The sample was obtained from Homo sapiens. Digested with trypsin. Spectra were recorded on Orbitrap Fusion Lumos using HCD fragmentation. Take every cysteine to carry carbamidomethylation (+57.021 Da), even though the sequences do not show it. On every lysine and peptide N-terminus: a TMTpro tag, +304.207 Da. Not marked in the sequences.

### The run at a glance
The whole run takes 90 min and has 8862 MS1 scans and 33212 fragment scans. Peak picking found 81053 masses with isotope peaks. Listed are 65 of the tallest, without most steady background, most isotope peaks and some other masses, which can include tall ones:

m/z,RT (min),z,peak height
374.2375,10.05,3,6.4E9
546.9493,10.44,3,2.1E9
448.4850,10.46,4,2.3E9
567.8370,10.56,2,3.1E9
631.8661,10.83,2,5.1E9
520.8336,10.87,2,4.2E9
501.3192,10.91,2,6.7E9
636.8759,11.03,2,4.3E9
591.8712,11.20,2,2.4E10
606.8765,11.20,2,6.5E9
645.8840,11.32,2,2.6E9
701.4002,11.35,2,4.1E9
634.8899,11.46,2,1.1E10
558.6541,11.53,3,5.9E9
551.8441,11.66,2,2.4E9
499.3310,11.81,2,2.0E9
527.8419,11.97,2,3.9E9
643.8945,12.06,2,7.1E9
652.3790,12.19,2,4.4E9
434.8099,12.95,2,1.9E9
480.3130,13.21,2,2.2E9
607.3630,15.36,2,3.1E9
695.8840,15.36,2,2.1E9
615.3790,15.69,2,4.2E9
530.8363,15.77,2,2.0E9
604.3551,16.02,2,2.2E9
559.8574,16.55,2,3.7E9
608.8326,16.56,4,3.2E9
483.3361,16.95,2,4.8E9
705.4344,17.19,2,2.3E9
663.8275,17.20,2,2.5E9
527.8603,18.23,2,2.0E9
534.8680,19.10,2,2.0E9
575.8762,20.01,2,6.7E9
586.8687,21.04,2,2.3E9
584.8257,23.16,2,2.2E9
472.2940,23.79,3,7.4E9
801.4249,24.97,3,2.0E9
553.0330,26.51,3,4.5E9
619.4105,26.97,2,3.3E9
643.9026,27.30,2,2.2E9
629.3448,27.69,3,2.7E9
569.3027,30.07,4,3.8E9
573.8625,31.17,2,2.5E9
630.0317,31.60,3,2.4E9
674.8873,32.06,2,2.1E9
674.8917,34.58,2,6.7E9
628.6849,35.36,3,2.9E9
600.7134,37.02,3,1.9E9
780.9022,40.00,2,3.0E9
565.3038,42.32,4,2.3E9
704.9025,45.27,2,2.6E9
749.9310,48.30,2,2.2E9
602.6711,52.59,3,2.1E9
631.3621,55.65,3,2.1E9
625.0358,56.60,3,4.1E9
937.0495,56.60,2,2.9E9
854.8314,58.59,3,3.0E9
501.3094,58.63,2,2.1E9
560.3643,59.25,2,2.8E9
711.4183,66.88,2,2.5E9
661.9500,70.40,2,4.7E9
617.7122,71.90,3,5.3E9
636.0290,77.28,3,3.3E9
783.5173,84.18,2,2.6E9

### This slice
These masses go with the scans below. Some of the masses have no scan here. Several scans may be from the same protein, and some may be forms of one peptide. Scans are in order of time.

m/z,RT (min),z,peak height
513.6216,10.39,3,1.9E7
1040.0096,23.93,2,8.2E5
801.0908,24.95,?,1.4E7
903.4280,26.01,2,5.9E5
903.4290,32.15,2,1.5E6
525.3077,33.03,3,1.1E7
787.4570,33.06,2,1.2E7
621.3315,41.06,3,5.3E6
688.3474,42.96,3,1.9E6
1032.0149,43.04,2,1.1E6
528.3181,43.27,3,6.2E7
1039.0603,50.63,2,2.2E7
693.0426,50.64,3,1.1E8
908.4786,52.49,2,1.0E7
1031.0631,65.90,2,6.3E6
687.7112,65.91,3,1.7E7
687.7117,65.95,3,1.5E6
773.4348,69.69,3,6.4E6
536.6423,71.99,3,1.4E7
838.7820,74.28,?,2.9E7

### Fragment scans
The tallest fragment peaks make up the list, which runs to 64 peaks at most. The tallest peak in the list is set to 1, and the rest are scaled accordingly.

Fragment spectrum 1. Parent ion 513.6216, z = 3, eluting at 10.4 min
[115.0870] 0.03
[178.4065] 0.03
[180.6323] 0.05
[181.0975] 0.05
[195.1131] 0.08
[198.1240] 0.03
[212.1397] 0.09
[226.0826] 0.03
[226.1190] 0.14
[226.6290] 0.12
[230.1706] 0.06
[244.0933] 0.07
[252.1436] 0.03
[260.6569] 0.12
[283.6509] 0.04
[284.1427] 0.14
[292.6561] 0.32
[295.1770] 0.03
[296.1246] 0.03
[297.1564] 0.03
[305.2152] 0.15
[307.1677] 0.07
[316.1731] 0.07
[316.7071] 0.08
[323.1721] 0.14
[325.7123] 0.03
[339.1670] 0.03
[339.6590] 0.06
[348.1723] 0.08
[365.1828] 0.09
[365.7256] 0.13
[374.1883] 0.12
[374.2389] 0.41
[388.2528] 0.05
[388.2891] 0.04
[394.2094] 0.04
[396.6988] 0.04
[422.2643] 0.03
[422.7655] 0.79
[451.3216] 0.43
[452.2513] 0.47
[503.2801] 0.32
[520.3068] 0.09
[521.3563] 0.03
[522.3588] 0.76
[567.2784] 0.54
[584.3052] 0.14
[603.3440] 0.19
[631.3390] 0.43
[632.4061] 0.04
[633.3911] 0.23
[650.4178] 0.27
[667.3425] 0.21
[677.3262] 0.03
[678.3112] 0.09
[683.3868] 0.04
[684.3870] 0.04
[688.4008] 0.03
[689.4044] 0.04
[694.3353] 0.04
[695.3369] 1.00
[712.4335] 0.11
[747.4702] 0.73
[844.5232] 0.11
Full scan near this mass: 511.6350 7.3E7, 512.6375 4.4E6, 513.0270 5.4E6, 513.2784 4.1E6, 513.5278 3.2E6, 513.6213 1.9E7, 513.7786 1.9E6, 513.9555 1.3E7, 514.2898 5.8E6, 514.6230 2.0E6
Putative peptide: M(ox)DQPPQAK
Confidence: 99%
Peak labels: 195.1131 int. PP | 198.1240 int. QP-CO | 226.1190 int. QP | 244.0933 int. DQ | 297.1564 int. PQA | 305.2152 whole tag | 323.1721 int. QPP | 325.7123 y3²⁺ | 365.7256 y4-NH3²⁺ | 374.2389 y4²⁺ | 394.2094 int. PPQA | 422.7655 y5²⁺ | 451.3216 y1 | 452.2513 b1 | 503.2801 b2-CH4SO | 522.3588 y2 | 567.2784 b2 | 631.3390 b3-CH4SO | 632.4061 y3-H2O | 633.3911 y3-NH3 | 650.4178 y3 | 667.3425 a3 | 677.3262 b3-H2O | 678.3112 b3-NH3 | 695.3369 b3 | 747.4702 y4 | 844.5232 y5

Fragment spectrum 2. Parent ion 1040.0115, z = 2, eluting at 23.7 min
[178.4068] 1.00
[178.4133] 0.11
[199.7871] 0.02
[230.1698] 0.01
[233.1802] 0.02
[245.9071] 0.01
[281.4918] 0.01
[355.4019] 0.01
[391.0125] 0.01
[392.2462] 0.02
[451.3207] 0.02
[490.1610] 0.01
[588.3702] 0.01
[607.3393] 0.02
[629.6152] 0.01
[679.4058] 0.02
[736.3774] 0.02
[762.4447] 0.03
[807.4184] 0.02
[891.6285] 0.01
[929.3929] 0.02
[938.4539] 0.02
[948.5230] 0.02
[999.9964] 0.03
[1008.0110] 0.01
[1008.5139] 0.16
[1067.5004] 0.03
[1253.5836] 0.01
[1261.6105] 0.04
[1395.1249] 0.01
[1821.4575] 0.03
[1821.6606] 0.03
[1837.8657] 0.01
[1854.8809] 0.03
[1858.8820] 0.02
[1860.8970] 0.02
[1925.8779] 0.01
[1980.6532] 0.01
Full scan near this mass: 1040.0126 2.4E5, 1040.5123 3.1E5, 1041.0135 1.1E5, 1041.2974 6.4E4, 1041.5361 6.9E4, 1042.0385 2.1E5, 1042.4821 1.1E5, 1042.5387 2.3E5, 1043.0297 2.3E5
Putative peptide: STNEAMEWM(ox)NNK
Confidence: 90%
Peak labels: 392.2462 b1 | 451.3207 y1 | 607.3393 b3 | 679.4058 y3 | 736.3774 b4 | 762.4447 y4-CH4SO | 807.4184 b5 | 938.4539 b6 | 948.5230 y5-CH4SO | 1008.0110 precursor-CH4SO²⁺ | 1067.5004 b7 | 1253.5836 b8

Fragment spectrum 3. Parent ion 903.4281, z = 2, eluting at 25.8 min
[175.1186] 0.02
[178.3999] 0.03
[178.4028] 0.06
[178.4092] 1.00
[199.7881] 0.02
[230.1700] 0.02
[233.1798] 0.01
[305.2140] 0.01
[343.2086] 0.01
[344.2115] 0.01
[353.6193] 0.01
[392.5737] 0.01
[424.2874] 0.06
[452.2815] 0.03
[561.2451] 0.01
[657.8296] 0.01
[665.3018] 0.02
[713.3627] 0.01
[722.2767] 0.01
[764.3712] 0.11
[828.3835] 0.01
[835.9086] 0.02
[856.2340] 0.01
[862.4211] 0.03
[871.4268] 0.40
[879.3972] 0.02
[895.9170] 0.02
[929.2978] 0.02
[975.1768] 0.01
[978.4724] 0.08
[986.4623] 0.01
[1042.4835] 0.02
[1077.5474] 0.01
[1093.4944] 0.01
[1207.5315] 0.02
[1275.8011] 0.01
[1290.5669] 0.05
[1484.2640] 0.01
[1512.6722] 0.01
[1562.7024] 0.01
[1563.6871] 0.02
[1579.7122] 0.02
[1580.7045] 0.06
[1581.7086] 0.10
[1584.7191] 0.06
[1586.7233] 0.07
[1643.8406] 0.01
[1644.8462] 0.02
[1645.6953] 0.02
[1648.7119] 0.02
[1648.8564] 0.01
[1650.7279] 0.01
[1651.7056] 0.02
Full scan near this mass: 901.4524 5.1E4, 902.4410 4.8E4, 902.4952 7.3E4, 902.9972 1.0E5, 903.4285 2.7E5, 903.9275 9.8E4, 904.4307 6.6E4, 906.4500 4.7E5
Putative peptide: FM(ox)NDVDVSGTMNR
Confidence: 99%
Peak labels: 175.1186 y1 | 305.2140 whole tag | 424.2874 a1 | 452.2815 b1 | 561.2451 y5-NH3 | 665.3018 y6 | 713.3627 b3 | 764.3712 y7 | 828.3835 b4 | 871.4268 precursor-CH4SO²⁺ | 879.3972 y8 | 978.4724 y9 | 1042.4835 b6 | 1077.5474 b7-CH4SO | 1093.4944 y10 | 1207.5315 y11 | 1290.5669 y12-CH4SO

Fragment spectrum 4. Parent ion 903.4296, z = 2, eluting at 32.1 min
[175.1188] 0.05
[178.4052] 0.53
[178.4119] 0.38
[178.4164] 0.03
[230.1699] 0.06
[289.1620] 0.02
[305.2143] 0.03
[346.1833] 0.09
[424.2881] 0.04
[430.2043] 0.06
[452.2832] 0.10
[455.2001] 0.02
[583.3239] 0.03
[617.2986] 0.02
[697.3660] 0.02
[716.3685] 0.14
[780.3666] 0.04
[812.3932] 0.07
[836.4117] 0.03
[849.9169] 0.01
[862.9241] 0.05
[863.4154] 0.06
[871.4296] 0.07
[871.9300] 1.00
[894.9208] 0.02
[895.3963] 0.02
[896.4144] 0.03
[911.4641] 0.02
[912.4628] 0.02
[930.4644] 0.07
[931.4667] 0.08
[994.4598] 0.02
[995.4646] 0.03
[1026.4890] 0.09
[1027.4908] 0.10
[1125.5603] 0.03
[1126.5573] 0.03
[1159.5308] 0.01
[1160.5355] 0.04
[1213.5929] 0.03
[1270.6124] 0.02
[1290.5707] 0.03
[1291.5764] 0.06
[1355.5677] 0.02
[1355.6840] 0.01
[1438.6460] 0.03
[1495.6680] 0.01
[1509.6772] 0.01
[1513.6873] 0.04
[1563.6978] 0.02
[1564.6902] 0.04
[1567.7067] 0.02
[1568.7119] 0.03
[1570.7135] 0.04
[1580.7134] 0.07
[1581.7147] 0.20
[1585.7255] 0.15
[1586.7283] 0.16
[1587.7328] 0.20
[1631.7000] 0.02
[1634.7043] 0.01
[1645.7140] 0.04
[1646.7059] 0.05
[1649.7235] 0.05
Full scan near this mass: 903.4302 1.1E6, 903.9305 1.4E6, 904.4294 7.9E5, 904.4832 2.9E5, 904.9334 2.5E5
Putative peptide: FMNDVDVSGTM(ox)NR
Confidence: 90%
Peak labels: 175.1188 y1 | 289.1620 y2 | 305.2143 whole tag | 424.2881 a1 | 452.2832 b1 | 583.3239 b2 | 617.2986 y6-CH4SO | 697.3660 b3 | 716.3685 y7-CH4SO | 780.3666 y7 | 812.3932 b4 | 871.4296 precursor-CH4SO²⁺ | 894.9208 precursor-NH3²⁺ | 895.3963 y8 | 911.4641 b5 | 912.4628 b5 isotope | 930.4644 y9-CH4SO | 931.4667 y9-CH4SO isotope | 994.4598 y9 | 1026.4890 b6 | 1027.4908 b6 isotope | 1125.5603 b7 | 1126.5573 b7 isotope | 1159.5308 y11-CH4SO | 1290.5707 y12-CH4SO

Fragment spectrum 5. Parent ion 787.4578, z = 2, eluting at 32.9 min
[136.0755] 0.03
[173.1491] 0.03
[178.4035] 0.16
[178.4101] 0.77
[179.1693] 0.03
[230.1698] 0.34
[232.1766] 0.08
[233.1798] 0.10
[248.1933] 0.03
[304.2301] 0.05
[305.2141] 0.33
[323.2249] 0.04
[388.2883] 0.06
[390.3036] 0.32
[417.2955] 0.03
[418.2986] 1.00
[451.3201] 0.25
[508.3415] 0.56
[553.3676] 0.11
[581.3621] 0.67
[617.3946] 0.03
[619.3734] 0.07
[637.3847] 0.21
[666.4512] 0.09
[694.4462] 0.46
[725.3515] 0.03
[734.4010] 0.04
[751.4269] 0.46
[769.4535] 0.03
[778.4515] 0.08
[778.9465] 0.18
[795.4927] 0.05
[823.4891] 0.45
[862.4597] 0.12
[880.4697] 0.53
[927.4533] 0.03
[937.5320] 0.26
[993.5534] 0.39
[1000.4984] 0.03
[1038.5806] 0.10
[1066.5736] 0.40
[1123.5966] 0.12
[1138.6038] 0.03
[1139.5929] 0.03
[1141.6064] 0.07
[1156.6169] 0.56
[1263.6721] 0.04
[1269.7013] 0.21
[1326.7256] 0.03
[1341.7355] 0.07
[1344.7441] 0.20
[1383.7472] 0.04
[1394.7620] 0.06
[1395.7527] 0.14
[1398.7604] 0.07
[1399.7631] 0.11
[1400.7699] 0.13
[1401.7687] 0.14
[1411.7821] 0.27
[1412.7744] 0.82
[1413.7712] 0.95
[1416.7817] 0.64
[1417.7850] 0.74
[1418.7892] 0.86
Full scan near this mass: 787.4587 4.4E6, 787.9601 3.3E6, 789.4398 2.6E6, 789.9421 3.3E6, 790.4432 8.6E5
Putative peptide: LYIENEGK
Confidence: 99%
Peak labels: 136.0755 Imm-Y | 305.2141 whole tag | 390.3036 a1 | 418.2986 b1 | 451.3201 y1 | 508.3415 y2 | 553.3676 a2 | 581.3621 b2 | 619.3734 y3-H2O | 637.3847 y3 | 666.4512 a3 | 694.4462 b3 | 734.4010 y4-NH3 | 751.4269 y4 | 778.4515 precursor-H2O²⁺ | 778.9465 precursor-NH3²⁺ | 795.4927 a4 | 823.4891 b4 | 862.4597 y5-H2O | 880.4697 y5 | 937.5320 b5 | 993.5534 y6 | 1038.5806 a6 | 1066.5736 b6 | 1123.5966 b7 | 1138.6038 y7-H2O | 1139.5929 y7-NH3 | 1156.6169 y7

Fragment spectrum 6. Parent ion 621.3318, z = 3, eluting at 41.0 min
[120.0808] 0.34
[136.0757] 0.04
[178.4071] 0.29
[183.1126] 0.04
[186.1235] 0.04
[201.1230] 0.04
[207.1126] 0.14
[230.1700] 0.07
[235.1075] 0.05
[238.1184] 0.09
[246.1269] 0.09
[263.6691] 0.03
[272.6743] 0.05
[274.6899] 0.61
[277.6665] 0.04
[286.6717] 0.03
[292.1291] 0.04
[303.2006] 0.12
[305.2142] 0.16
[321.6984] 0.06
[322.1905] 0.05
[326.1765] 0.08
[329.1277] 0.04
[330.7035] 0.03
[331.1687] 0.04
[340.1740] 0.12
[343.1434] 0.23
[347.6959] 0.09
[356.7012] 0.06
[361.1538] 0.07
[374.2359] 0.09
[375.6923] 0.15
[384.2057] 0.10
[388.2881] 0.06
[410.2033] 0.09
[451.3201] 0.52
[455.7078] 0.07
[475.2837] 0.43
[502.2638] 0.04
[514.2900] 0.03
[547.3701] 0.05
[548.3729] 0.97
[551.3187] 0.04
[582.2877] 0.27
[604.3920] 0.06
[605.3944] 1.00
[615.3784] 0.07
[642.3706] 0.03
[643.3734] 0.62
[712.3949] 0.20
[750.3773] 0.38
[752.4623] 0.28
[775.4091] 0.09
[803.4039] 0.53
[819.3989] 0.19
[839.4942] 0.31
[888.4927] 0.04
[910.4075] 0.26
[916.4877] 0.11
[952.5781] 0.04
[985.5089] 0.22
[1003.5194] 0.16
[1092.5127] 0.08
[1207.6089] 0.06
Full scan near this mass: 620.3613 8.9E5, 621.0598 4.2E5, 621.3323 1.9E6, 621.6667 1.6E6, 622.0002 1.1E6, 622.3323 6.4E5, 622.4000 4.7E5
Putative peptide: no reliable match

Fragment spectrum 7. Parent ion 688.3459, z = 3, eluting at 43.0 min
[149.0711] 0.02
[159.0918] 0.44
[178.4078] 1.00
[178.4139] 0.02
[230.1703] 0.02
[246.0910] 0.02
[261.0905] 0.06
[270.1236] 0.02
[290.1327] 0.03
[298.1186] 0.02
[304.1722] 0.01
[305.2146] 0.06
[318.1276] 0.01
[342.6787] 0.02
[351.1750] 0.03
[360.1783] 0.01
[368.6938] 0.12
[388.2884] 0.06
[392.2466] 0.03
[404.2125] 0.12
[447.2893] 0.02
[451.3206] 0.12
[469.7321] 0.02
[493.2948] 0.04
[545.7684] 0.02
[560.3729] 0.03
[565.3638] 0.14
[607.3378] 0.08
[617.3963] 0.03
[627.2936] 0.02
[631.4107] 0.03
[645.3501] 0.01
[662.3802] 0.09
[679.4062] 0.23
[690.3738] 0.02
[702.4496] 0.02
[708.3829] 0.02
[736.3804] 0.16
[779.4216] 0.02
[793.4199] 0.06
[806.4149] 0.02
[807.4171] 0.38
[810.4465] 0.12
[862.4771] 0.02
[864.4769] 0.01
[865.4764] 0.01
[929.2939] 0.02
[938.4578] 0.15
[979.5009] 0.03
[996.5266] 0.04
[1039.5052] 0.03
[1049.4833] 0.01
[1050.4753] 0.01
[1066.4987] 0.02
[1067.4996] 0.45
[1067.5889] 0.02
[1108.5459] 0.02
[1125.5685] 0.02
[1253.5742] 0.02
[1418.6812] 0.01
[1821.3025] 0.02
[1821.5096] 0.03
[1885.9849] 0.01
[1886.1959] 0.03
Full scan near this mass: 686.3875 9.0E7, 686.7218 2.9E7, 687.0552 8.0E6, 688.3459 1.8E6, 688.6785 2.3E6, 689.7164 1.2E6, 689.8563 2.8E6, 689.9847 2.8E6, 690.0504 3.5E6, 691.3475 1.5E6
Relative to scan 2, the neutral mass is about 15.99 Da lighter. Shared peaks include that scan's b3, b4, b5, b6, b7, b8, y1 and y3.
Putative peptide: STNEAMEWMNNK
Confidence: 99%
Peak labels: 159.0918 Imm-W | 246.0910 int. MN | 261.0905 int. ME | 290.1327 int. WM-CO | 305.2146 whole tag | 318.1276 int. WM | 392.2466 b1 | 451.3206 y1 | 493.2948 b2 | 565.3638 y2 | 607.3378 b3 | 662.3802 y3-NH3 | 679.4062 y3 | 708.3829 a4 | 736.3804 b4 | 779.4216 a5 | 793.4199 y4-NH3 | 807.4171 b5 | 810.4465 y4 | 938.4578 b6 | 979.5009 y5-NH3 | 996.5266 y5 | 1039.5052 a7 | 1049.4833 b7-H2O | 1050.4753 b7-NH3 | 1067.4996 b7 | 1108.5459 y6-NH3 | 1125.5685 y6 | 1253.5742 b8

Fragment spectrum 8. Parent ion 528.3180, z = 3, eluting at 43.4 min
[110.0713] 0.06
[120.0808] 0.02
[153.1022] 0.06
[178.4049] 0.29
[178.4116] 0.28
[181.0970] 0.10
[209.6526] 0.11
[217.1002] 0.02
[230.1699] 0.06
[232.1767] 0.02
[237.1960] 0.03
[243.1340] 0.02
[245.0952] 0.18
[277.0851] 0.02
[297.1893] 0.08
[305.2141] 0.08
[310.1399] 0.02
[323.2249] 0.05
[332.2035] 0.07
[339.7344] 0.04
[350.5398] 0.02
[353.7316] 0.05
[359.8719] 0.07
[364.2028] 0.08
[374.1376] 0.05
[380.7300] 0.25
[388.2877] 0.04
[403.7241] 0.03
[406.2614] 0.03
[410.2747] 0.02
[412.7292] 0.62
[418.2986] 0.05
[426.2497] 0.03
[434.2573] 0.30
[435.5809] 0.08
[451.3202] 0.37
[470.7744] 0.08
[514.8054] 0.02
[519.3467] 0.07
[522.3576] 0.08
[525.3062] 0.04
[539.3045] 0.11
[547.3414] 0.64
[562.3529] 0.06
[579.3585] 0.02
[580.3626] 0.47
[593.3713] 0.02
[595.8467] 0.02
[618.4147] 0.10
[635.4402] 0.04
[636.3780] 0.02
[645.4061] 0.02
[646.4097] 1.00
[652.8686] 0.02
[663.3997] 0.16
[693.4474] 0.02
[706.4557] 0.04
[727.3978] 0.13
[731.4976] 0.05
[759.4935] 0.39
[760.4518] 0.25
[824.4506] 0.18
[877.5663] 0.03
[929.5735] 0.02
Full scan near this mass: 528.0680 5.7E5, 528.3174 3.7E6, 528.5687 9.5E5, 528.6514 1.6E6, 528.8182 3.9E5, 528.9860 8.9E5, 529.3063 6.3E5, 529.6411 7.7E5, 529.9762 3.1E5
Putative peptide: EIVLPM(ox)EK
Confidence: 99%
Peak labels: 217.1002 int. PM(ox)-CO | 245.0952 int. PM(ox) | 277.0851 int. M(ox)E | 305.2141 whole tag | 332.2035 y3-CH4SO²⁺ | 364.2028 y3²⁺ | 374.1376 int. PM(ox)E | 380.7300 y4-CH4SO²⁺ | 403.7241 y4-H2O²⁺ | 406.2614 a1 | 412.7292 y4²⁺ | 434.2573 b1 | 451.3202 y1 | 519.3467 a2 | 547.3414 b2 | 562.3529 y2-H2O | 580.3626 y2 | 618.4147 a3 | 646.4097 b3 | 663.3997 y3-CH4SO | 727.3978 y3 | 731.4976 a4 | 759.4935 b4 | 760.4518 y4-CH4SO | 824.4506 y4

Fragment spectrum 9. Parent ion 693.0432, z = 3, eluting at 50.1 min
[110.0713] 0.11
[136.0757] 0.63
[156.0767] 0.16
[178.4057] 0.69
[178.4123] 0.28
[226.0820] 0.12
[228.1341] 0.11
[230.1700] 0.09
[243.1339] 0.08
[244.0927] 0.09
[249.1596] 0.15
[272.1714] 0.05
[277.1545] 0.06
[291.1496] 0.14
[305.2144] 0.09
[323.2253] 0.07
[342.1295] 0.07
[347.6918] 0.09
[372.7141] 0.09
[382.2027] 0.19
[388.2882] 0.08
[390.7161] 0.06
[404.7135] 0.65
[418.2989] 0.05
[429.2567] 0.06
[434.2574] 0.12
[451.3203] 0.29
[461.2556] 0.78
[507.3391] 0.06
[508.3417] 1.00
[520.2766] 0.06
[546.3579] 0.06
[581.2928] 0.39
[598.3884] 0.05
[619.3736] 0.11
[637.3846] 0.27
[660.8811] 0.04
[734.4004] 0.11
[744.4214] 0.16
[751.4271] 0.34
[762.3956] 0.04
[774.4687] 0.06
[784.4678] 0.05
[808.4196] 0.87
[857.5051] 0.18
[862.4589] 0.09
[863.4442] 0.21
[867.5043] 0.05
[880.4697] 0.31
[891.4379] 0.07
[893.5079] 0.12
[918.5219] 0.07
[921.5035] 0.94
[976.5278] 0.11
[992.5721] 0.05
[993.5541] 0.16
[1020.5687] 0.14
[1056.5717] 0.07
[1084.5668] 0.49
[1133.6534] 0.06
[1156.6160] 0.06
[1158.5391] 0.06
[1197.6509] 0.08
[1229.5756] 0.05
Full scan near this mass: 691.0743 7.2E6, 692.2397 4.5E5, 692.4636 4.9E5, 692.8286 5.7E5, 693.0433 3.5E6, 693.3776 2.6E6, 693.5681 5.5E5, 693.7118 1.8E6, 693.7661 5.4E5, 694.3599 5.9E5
Relative to scan 5, the neutral mass is about 503.21 Da heavier. Shared peaks include scan 5's y1, y2, y3, y4, y5, y6 and y7. Shifted by that mass: scan 5's b1 to 921.5035 (b5 here), b2 to 1084.5668 (b6 here), b3 to 1197.6509 (b7 here).
Putative peptide: EM(ox)LNLYIENEGK
Confidence: 99%
Peak labels: 136.0757 Imm-Y | 226.0820 int. EN-H2O | 228.1341 int. LN | 243.1339 int. IE | 244.0927 int. EN | 249.1596 int. LY-CO | 277.1545 int. LY | 305.2144 whole tag | 434.2574 b1 | 451.3203 y1 | 508.3417 y2 | 581.2928 b2 | 619.3736 y3-H2O | 637.3846 y3 | 734.4004 y4-NH3 | 744.4214 b4-CH4SO | 751.4271 y4 | 808.4196 b4 | 857.5051 b5-CH4SO | 862.4589 y5-H2O | 863.4442 y5-NH3 | 880.4697 y5 | 893.5079 a5 | 921.5035 b5 | 976.5278 y6-NH3 | 993.5541 y6 | 1020.5687 b6-CH4SO | 1056.5717 a6 | 1084.5668 b6 | 1133.6534 b7-CH4SO | 1156.6160 y7 | 1197.6509 b7

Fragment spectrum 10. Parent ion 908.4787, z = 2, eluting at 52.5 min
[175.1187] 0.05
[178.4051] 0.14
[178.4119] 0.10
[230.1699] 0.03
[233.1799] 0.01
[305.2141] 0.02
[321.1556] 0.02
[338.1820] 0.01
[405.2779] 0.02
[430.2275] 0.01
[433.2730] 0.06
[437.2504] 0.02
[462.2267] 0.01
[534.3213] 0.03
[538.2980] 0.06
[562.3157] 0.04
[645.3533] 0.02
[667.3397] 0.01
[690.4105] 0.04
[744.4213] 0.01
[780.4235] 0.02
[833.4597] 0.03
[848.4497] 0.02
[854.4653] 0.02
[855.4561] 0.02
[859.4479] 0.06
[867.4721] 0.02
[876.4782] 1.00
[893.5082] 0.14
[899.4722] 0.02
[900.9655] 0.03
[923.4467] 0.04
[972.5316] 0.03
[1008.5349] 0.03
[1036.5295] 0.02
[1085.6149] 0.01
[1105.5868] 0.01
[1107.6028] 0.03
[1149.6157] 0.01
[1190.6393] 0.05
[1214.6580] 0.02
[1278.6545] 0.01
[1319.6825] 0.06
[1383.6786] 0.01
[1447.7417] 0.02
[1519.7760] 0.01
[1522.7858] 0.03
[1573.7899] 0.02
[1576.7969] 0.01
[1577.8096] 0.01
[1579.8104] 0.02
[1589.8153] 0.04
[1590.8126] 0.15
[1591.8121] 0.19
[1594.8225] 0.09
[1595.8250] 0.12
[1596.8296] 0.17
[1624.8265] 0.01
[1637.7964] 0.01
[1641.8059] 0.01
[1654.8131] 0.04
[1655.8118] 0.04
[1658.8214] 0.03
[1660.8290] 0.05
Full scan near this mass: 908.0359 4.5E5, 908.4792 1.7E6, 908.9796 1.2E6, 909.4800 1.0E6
Putative peptide: QEM(ox)VDIIETVYR
Confidence: 99%
Peak labels: 175.1187 y1 | 305.2141 whole tag | 321.1556 y2-NH3 | 338.1820 y2 | 405.2779 a1 | 433.2730 b1 | 437.2504 y3 | 534.3213 a2 | 538.2980 y4 | 562.3157 b2 | 645.3533 b3-CH4SO | 667.3397 y5 | 744.4213 b4-CH4SO | 780.4235 y6 | 859.4479 b5-CH4SO | 876.4782 y7-NH3 | 893.5082 y7 | 899.4722 precursor-H2O²⁺ | 923.4467 b5 | 972.5316 b6-CH4SO | 1008.5349 y8 | 1036.5295 b6 | 1085.6149 b7-CH4SO | 1107.6028 y9 | 1149.6157 b7 | 1190.6393 y10-CH4SO | 1214.6580 b8-CH4SO | 1278.6545 b8 | 1319.6825 y11-CH4SO | 1383.6786 y11

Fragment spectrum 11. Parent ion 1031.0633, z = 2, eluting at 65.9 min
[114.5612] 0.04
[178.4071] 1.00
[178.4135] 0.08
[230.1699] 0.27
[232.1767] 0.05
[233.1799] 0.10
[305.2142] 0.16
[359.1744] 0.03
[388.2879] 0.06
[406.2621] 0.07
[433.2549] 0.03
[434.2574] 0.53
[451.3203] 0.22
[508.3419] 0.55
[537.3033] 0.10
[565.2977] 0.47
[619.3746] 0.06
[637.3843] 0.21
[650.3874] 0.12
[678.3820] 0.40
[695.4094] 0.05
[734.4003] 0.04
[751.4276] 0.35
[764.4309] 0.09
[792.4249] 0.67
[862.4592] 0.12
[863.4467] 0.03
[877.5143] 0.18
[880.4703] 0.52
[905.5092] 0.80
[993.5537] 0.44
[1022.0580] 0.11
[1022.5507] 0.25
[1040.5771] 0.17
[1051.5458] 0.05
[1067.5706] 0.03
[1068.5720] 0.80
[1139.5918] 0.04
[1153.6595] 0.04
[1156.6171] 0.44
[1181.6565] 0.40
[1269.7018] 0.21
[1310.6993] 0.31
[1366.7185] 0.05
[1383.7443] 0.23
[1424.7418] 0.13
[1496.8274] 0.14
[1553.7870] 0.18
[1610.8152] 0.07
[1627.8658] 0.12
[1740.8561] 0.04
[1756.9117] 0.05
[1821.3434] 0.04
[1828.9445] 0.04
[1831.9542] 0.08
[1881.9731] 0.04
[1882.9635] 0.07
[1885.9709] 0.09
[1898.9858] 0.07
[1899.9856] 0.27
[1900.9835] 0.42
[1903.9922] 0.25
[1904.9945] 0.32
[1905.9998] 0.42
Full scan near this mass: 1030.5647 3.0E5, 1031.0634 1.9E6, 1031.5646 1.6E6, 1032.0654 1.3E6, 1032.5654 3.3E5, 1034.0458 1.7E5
Compared with scan 9, this peptide measures about 16.00 Da lighter. Shared peaks include scan 9's b1, y1, y2, y3, y4, y5, y6 and y7. Moved by the same mass: scan 9's b2 to 565.2977, b4 to 792.4249, b5 to 905.5092, b6 to 1068.5720, b7 to 1181.6565.
Putative peptide: EMLNLYIENEGK
Confidence: 99%
Peak labels: 305.2142 whole tag | 359.1744 int. MLN | 406.2621 a1 | 434.2574 b1 | 451.3203 y1 | 508.3419 y2 | 537.3033 a2 | 565.2977 b2 | 619.3746 y3-H2O | 637.3843 y3 | 650.3874 a3 | 678.3820 b3 | 734.4003 y4-NH3 | 751.4276 y4 | 764.4309 a4 | 792.4249 b4 | 862.4592 y5-H2O | 863.4467 y5-NH3 | 877.5143 a5 | 880.4703 y5 | 905.5092 b5 | 993.5537 y6 | 1022.0580 precursor-H2O²⁺ | 1022.5507 precursor-NH3²⁺ | 1040.5771 a6 | 1051.5458 b6-NH3 | 1068.5720 b6 | 1139.5918 y7-NH3 | 1153.6595 a7 | 1156.6171 y7 | 1181.6565 b7 | 1269.7018 y8 | 1310.6993 b8 | 1366.7185 y9-NH3 | 1383.7443 y9 | 1424.7418 b9 | 1496.8274 y10 | 1553.7870 b10 | 1610.8152 b11 | 1627.8658 y11

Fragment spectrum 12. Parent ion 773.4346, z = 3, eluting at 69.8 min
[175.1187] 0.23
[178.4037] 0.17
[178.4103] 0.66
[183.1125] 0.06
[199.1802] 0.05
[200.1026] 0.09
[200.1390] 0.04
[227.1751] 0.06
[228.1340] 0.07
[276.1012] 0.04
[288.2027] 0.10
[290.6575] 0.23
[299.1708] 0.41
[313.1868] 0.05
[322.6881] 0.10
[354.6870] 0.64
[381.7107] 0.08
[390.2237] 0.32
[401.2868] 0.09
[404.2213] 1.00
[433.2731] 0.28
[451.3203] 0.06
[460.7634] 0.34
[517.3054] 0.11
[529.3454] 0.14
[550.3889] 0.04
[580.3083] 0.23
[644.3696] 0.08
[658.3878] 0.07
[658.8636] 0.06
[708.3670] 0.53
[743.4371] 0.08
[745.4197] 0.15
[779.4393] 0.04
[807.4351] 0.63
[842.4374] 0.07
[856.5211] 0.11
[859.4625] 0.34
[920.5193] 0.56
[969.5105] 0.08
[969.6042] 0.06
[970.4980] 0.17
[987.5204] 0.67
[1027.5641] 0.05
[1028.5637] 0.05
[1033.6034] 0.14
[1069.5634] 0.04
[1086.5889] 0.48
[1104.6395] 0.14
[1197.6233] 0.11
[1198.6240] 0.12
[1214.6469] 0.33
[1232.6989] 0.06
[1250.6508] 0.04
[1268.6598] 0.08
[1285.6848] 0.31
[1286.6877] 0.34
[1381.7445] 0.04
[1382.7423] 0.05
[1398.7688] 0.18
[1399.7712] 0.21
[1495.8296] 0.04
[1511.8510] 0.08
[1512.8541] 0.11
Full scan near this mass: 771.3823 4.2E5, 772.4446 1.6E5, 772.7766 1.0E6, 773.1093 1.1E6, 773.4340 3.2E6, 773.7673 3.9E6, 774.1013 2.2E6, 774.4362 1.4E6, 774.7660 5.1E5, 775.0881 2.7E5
Putative peptide: QM(ox)QVLLAQVQNSEQLLR
Confidence: 99%
Peak labels: 175.1187 y1 | 199.1802 int. LL-CO | 200.1026 int. AQ | 200.1390 int. QV-CO | 227.1751 int. LL | 228.1340 int. QV | 276.1012 int. M(ox)Q | 288.2027 y2 | 299.1708 int. AQV | 313.1868 int. LAQ | 401.2868 y3 | 433.2731 b1 | 529.3454 y4 | 580.3083 b2 | 644.3696 b3-CH4SO | 658.3878 y5 | 708.3670 b3 | 743.4371 b4-CH4SO | 745.4197 y6 | 779.4393 a4 | 807.4351 b4 | 842.4374 y7-NH3 | 856.5211 b5-CH4SO | 859.4625 y7 | 920.5193 b5 | 969.5105 y8-H2O | 969.6042 b6-CH4SO | 970.4980 y8-NH3 | 987.5204 y8 | 1033.6034 b6 | 1069.5634 y9-NH3 | 1086.5889 y9 | 1104.6395 b7 | 1197.6233 y10-NH3 | 1198.6240 y10-NH3 isotope | 1214.6469 y10 | 1232.6989 b8 | 1268.6598 y11-NH3 | 1285.6848 y11 | 1286.6877 y11 isotope | 1381.7445 y12-NH3 | 1382.7423 y12-NH3 isotope | 1398.7688 y12 | 1399.7712 y12 isotope | 1511.8510 y13 | 1512.8541 y13 isotope

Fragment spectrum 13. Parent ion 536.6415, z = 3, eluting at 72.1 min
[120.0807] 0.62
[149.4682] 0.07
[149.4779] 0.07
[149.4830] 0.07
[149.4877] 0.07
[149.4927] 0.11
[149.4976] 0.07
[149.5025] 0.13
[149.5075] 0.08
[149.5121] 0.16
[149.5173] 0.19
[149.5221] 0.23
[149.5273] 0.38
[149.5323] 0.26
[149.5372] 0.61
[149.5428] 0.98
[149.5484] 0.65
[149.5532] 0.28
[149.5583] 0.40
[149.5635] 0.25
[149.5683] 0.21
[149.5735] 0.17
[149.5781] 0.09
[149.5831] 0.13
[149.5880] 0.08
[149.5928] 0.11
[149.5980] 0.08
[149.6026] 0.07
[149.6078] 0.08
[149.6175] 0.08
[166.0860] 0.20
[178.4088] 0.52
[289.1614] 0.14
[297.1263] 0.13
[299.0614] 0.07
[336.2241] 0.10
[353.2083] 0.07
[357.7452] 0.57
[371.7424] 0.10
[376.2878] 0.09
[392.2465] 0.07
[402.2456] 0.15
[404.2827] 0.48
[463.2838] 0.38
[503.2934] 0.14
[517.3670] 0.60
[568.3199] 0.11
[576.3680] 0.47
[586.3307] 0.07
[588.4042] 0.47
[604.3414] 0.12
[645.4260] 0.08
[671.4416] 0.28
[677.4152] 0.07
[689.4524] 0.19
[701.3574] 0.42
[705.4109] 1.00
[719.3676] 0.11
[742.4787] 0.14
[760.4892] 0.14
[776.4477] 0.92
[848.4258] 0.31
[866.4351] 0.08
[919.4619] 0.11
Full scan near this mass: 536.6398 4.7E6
Putative peptide: VLATAFD(-h2o)TTLGGR
Confidence: 70%
Lower-ranked matches: VLATAFDT(-h2o)TLGGR, probability 15%
Too few site-determining ions to place the modification firmly.
Peak labels (best match): 120.0807 Imm-F | 289.1614 y3 | 376.2878 a1 | 402.2456 y4 | 404.2827 b1 | 503.2934 y5 | 517.3670 b2 | 586.3307 y6-H2O | 588.4042 b3 | 604.3414 y6 | 671.4416 b4-H2O | 689.4524 b4 | 701.3574 y7 | 742.4787 b5-H2O | 760.4892 b5 | 848.4258 y8 | 919.4619 y9

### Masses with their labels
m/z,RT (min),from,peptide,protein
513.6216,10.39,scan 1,M(ox)DQPPQAK,HSPA4
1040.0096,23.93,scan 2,STNEAMEWM(ox)NNK,HSPA4
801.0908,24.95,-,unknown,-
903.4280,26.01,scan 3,FM(ox)NDVDVSGTMNR,HSPA4
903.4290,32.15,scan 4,FMNDVDVSGTM(ox)NR,HSPA4
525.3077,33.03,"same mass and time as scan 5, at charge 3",LYIENEGK,HSPA4
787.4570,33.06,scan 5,LYIENEGK,HSPA4
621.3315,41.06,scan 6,unknown,-
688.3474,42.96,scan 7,STNEAMEWMNNK,HSPA4
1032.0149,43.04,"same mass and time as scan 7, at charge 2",STNEAMEWMNNK,HSPA4
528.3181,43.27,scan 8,EIVLPM(ox)EK,RABEP2
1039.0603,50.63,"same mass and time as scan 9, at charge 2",EM(ox)LNLYIENEGK,HSPA4
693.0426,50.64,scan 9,EM(ox)LNLYIENEGK,HSPA4
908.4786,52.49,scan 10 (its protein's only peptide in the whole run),QEM(ox)VDIIETVYR,TXNL4A (rests on one peptide)
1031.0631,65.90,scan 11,EMLNLYIENEGK,HSPA4
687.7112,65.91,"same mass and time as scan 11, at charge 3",EMLNLYIENEGK,HSPA4
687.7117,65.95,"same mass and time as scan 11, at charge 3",EMLNLYIENEGK,HSPA4
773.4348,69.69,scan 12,QM(ox)QVLLAQVQNSEQLLR,RABEP2
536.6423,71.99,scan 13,VLATAFD(-h2o)TTLGGR (site uncertain),HSPA4
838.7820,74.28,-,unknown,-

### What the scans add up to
- Scans 1, 2, 3, 4, 5, 7, 9, 11 and 13: 6 peptides of Heat shock 70 kDa protein 4 (HSPA4, P34932). These scans cover residues 222-234, 291-303, 561-568, 592-603 and 737-748 of its 840 residues.
- Scans 8 and 12: 2 peptides of Rab GTPase-binding effector protein 2 (RABEP2, Q9H5N1). These scans cover residues 154-161 and 330-346 of its 569 residues.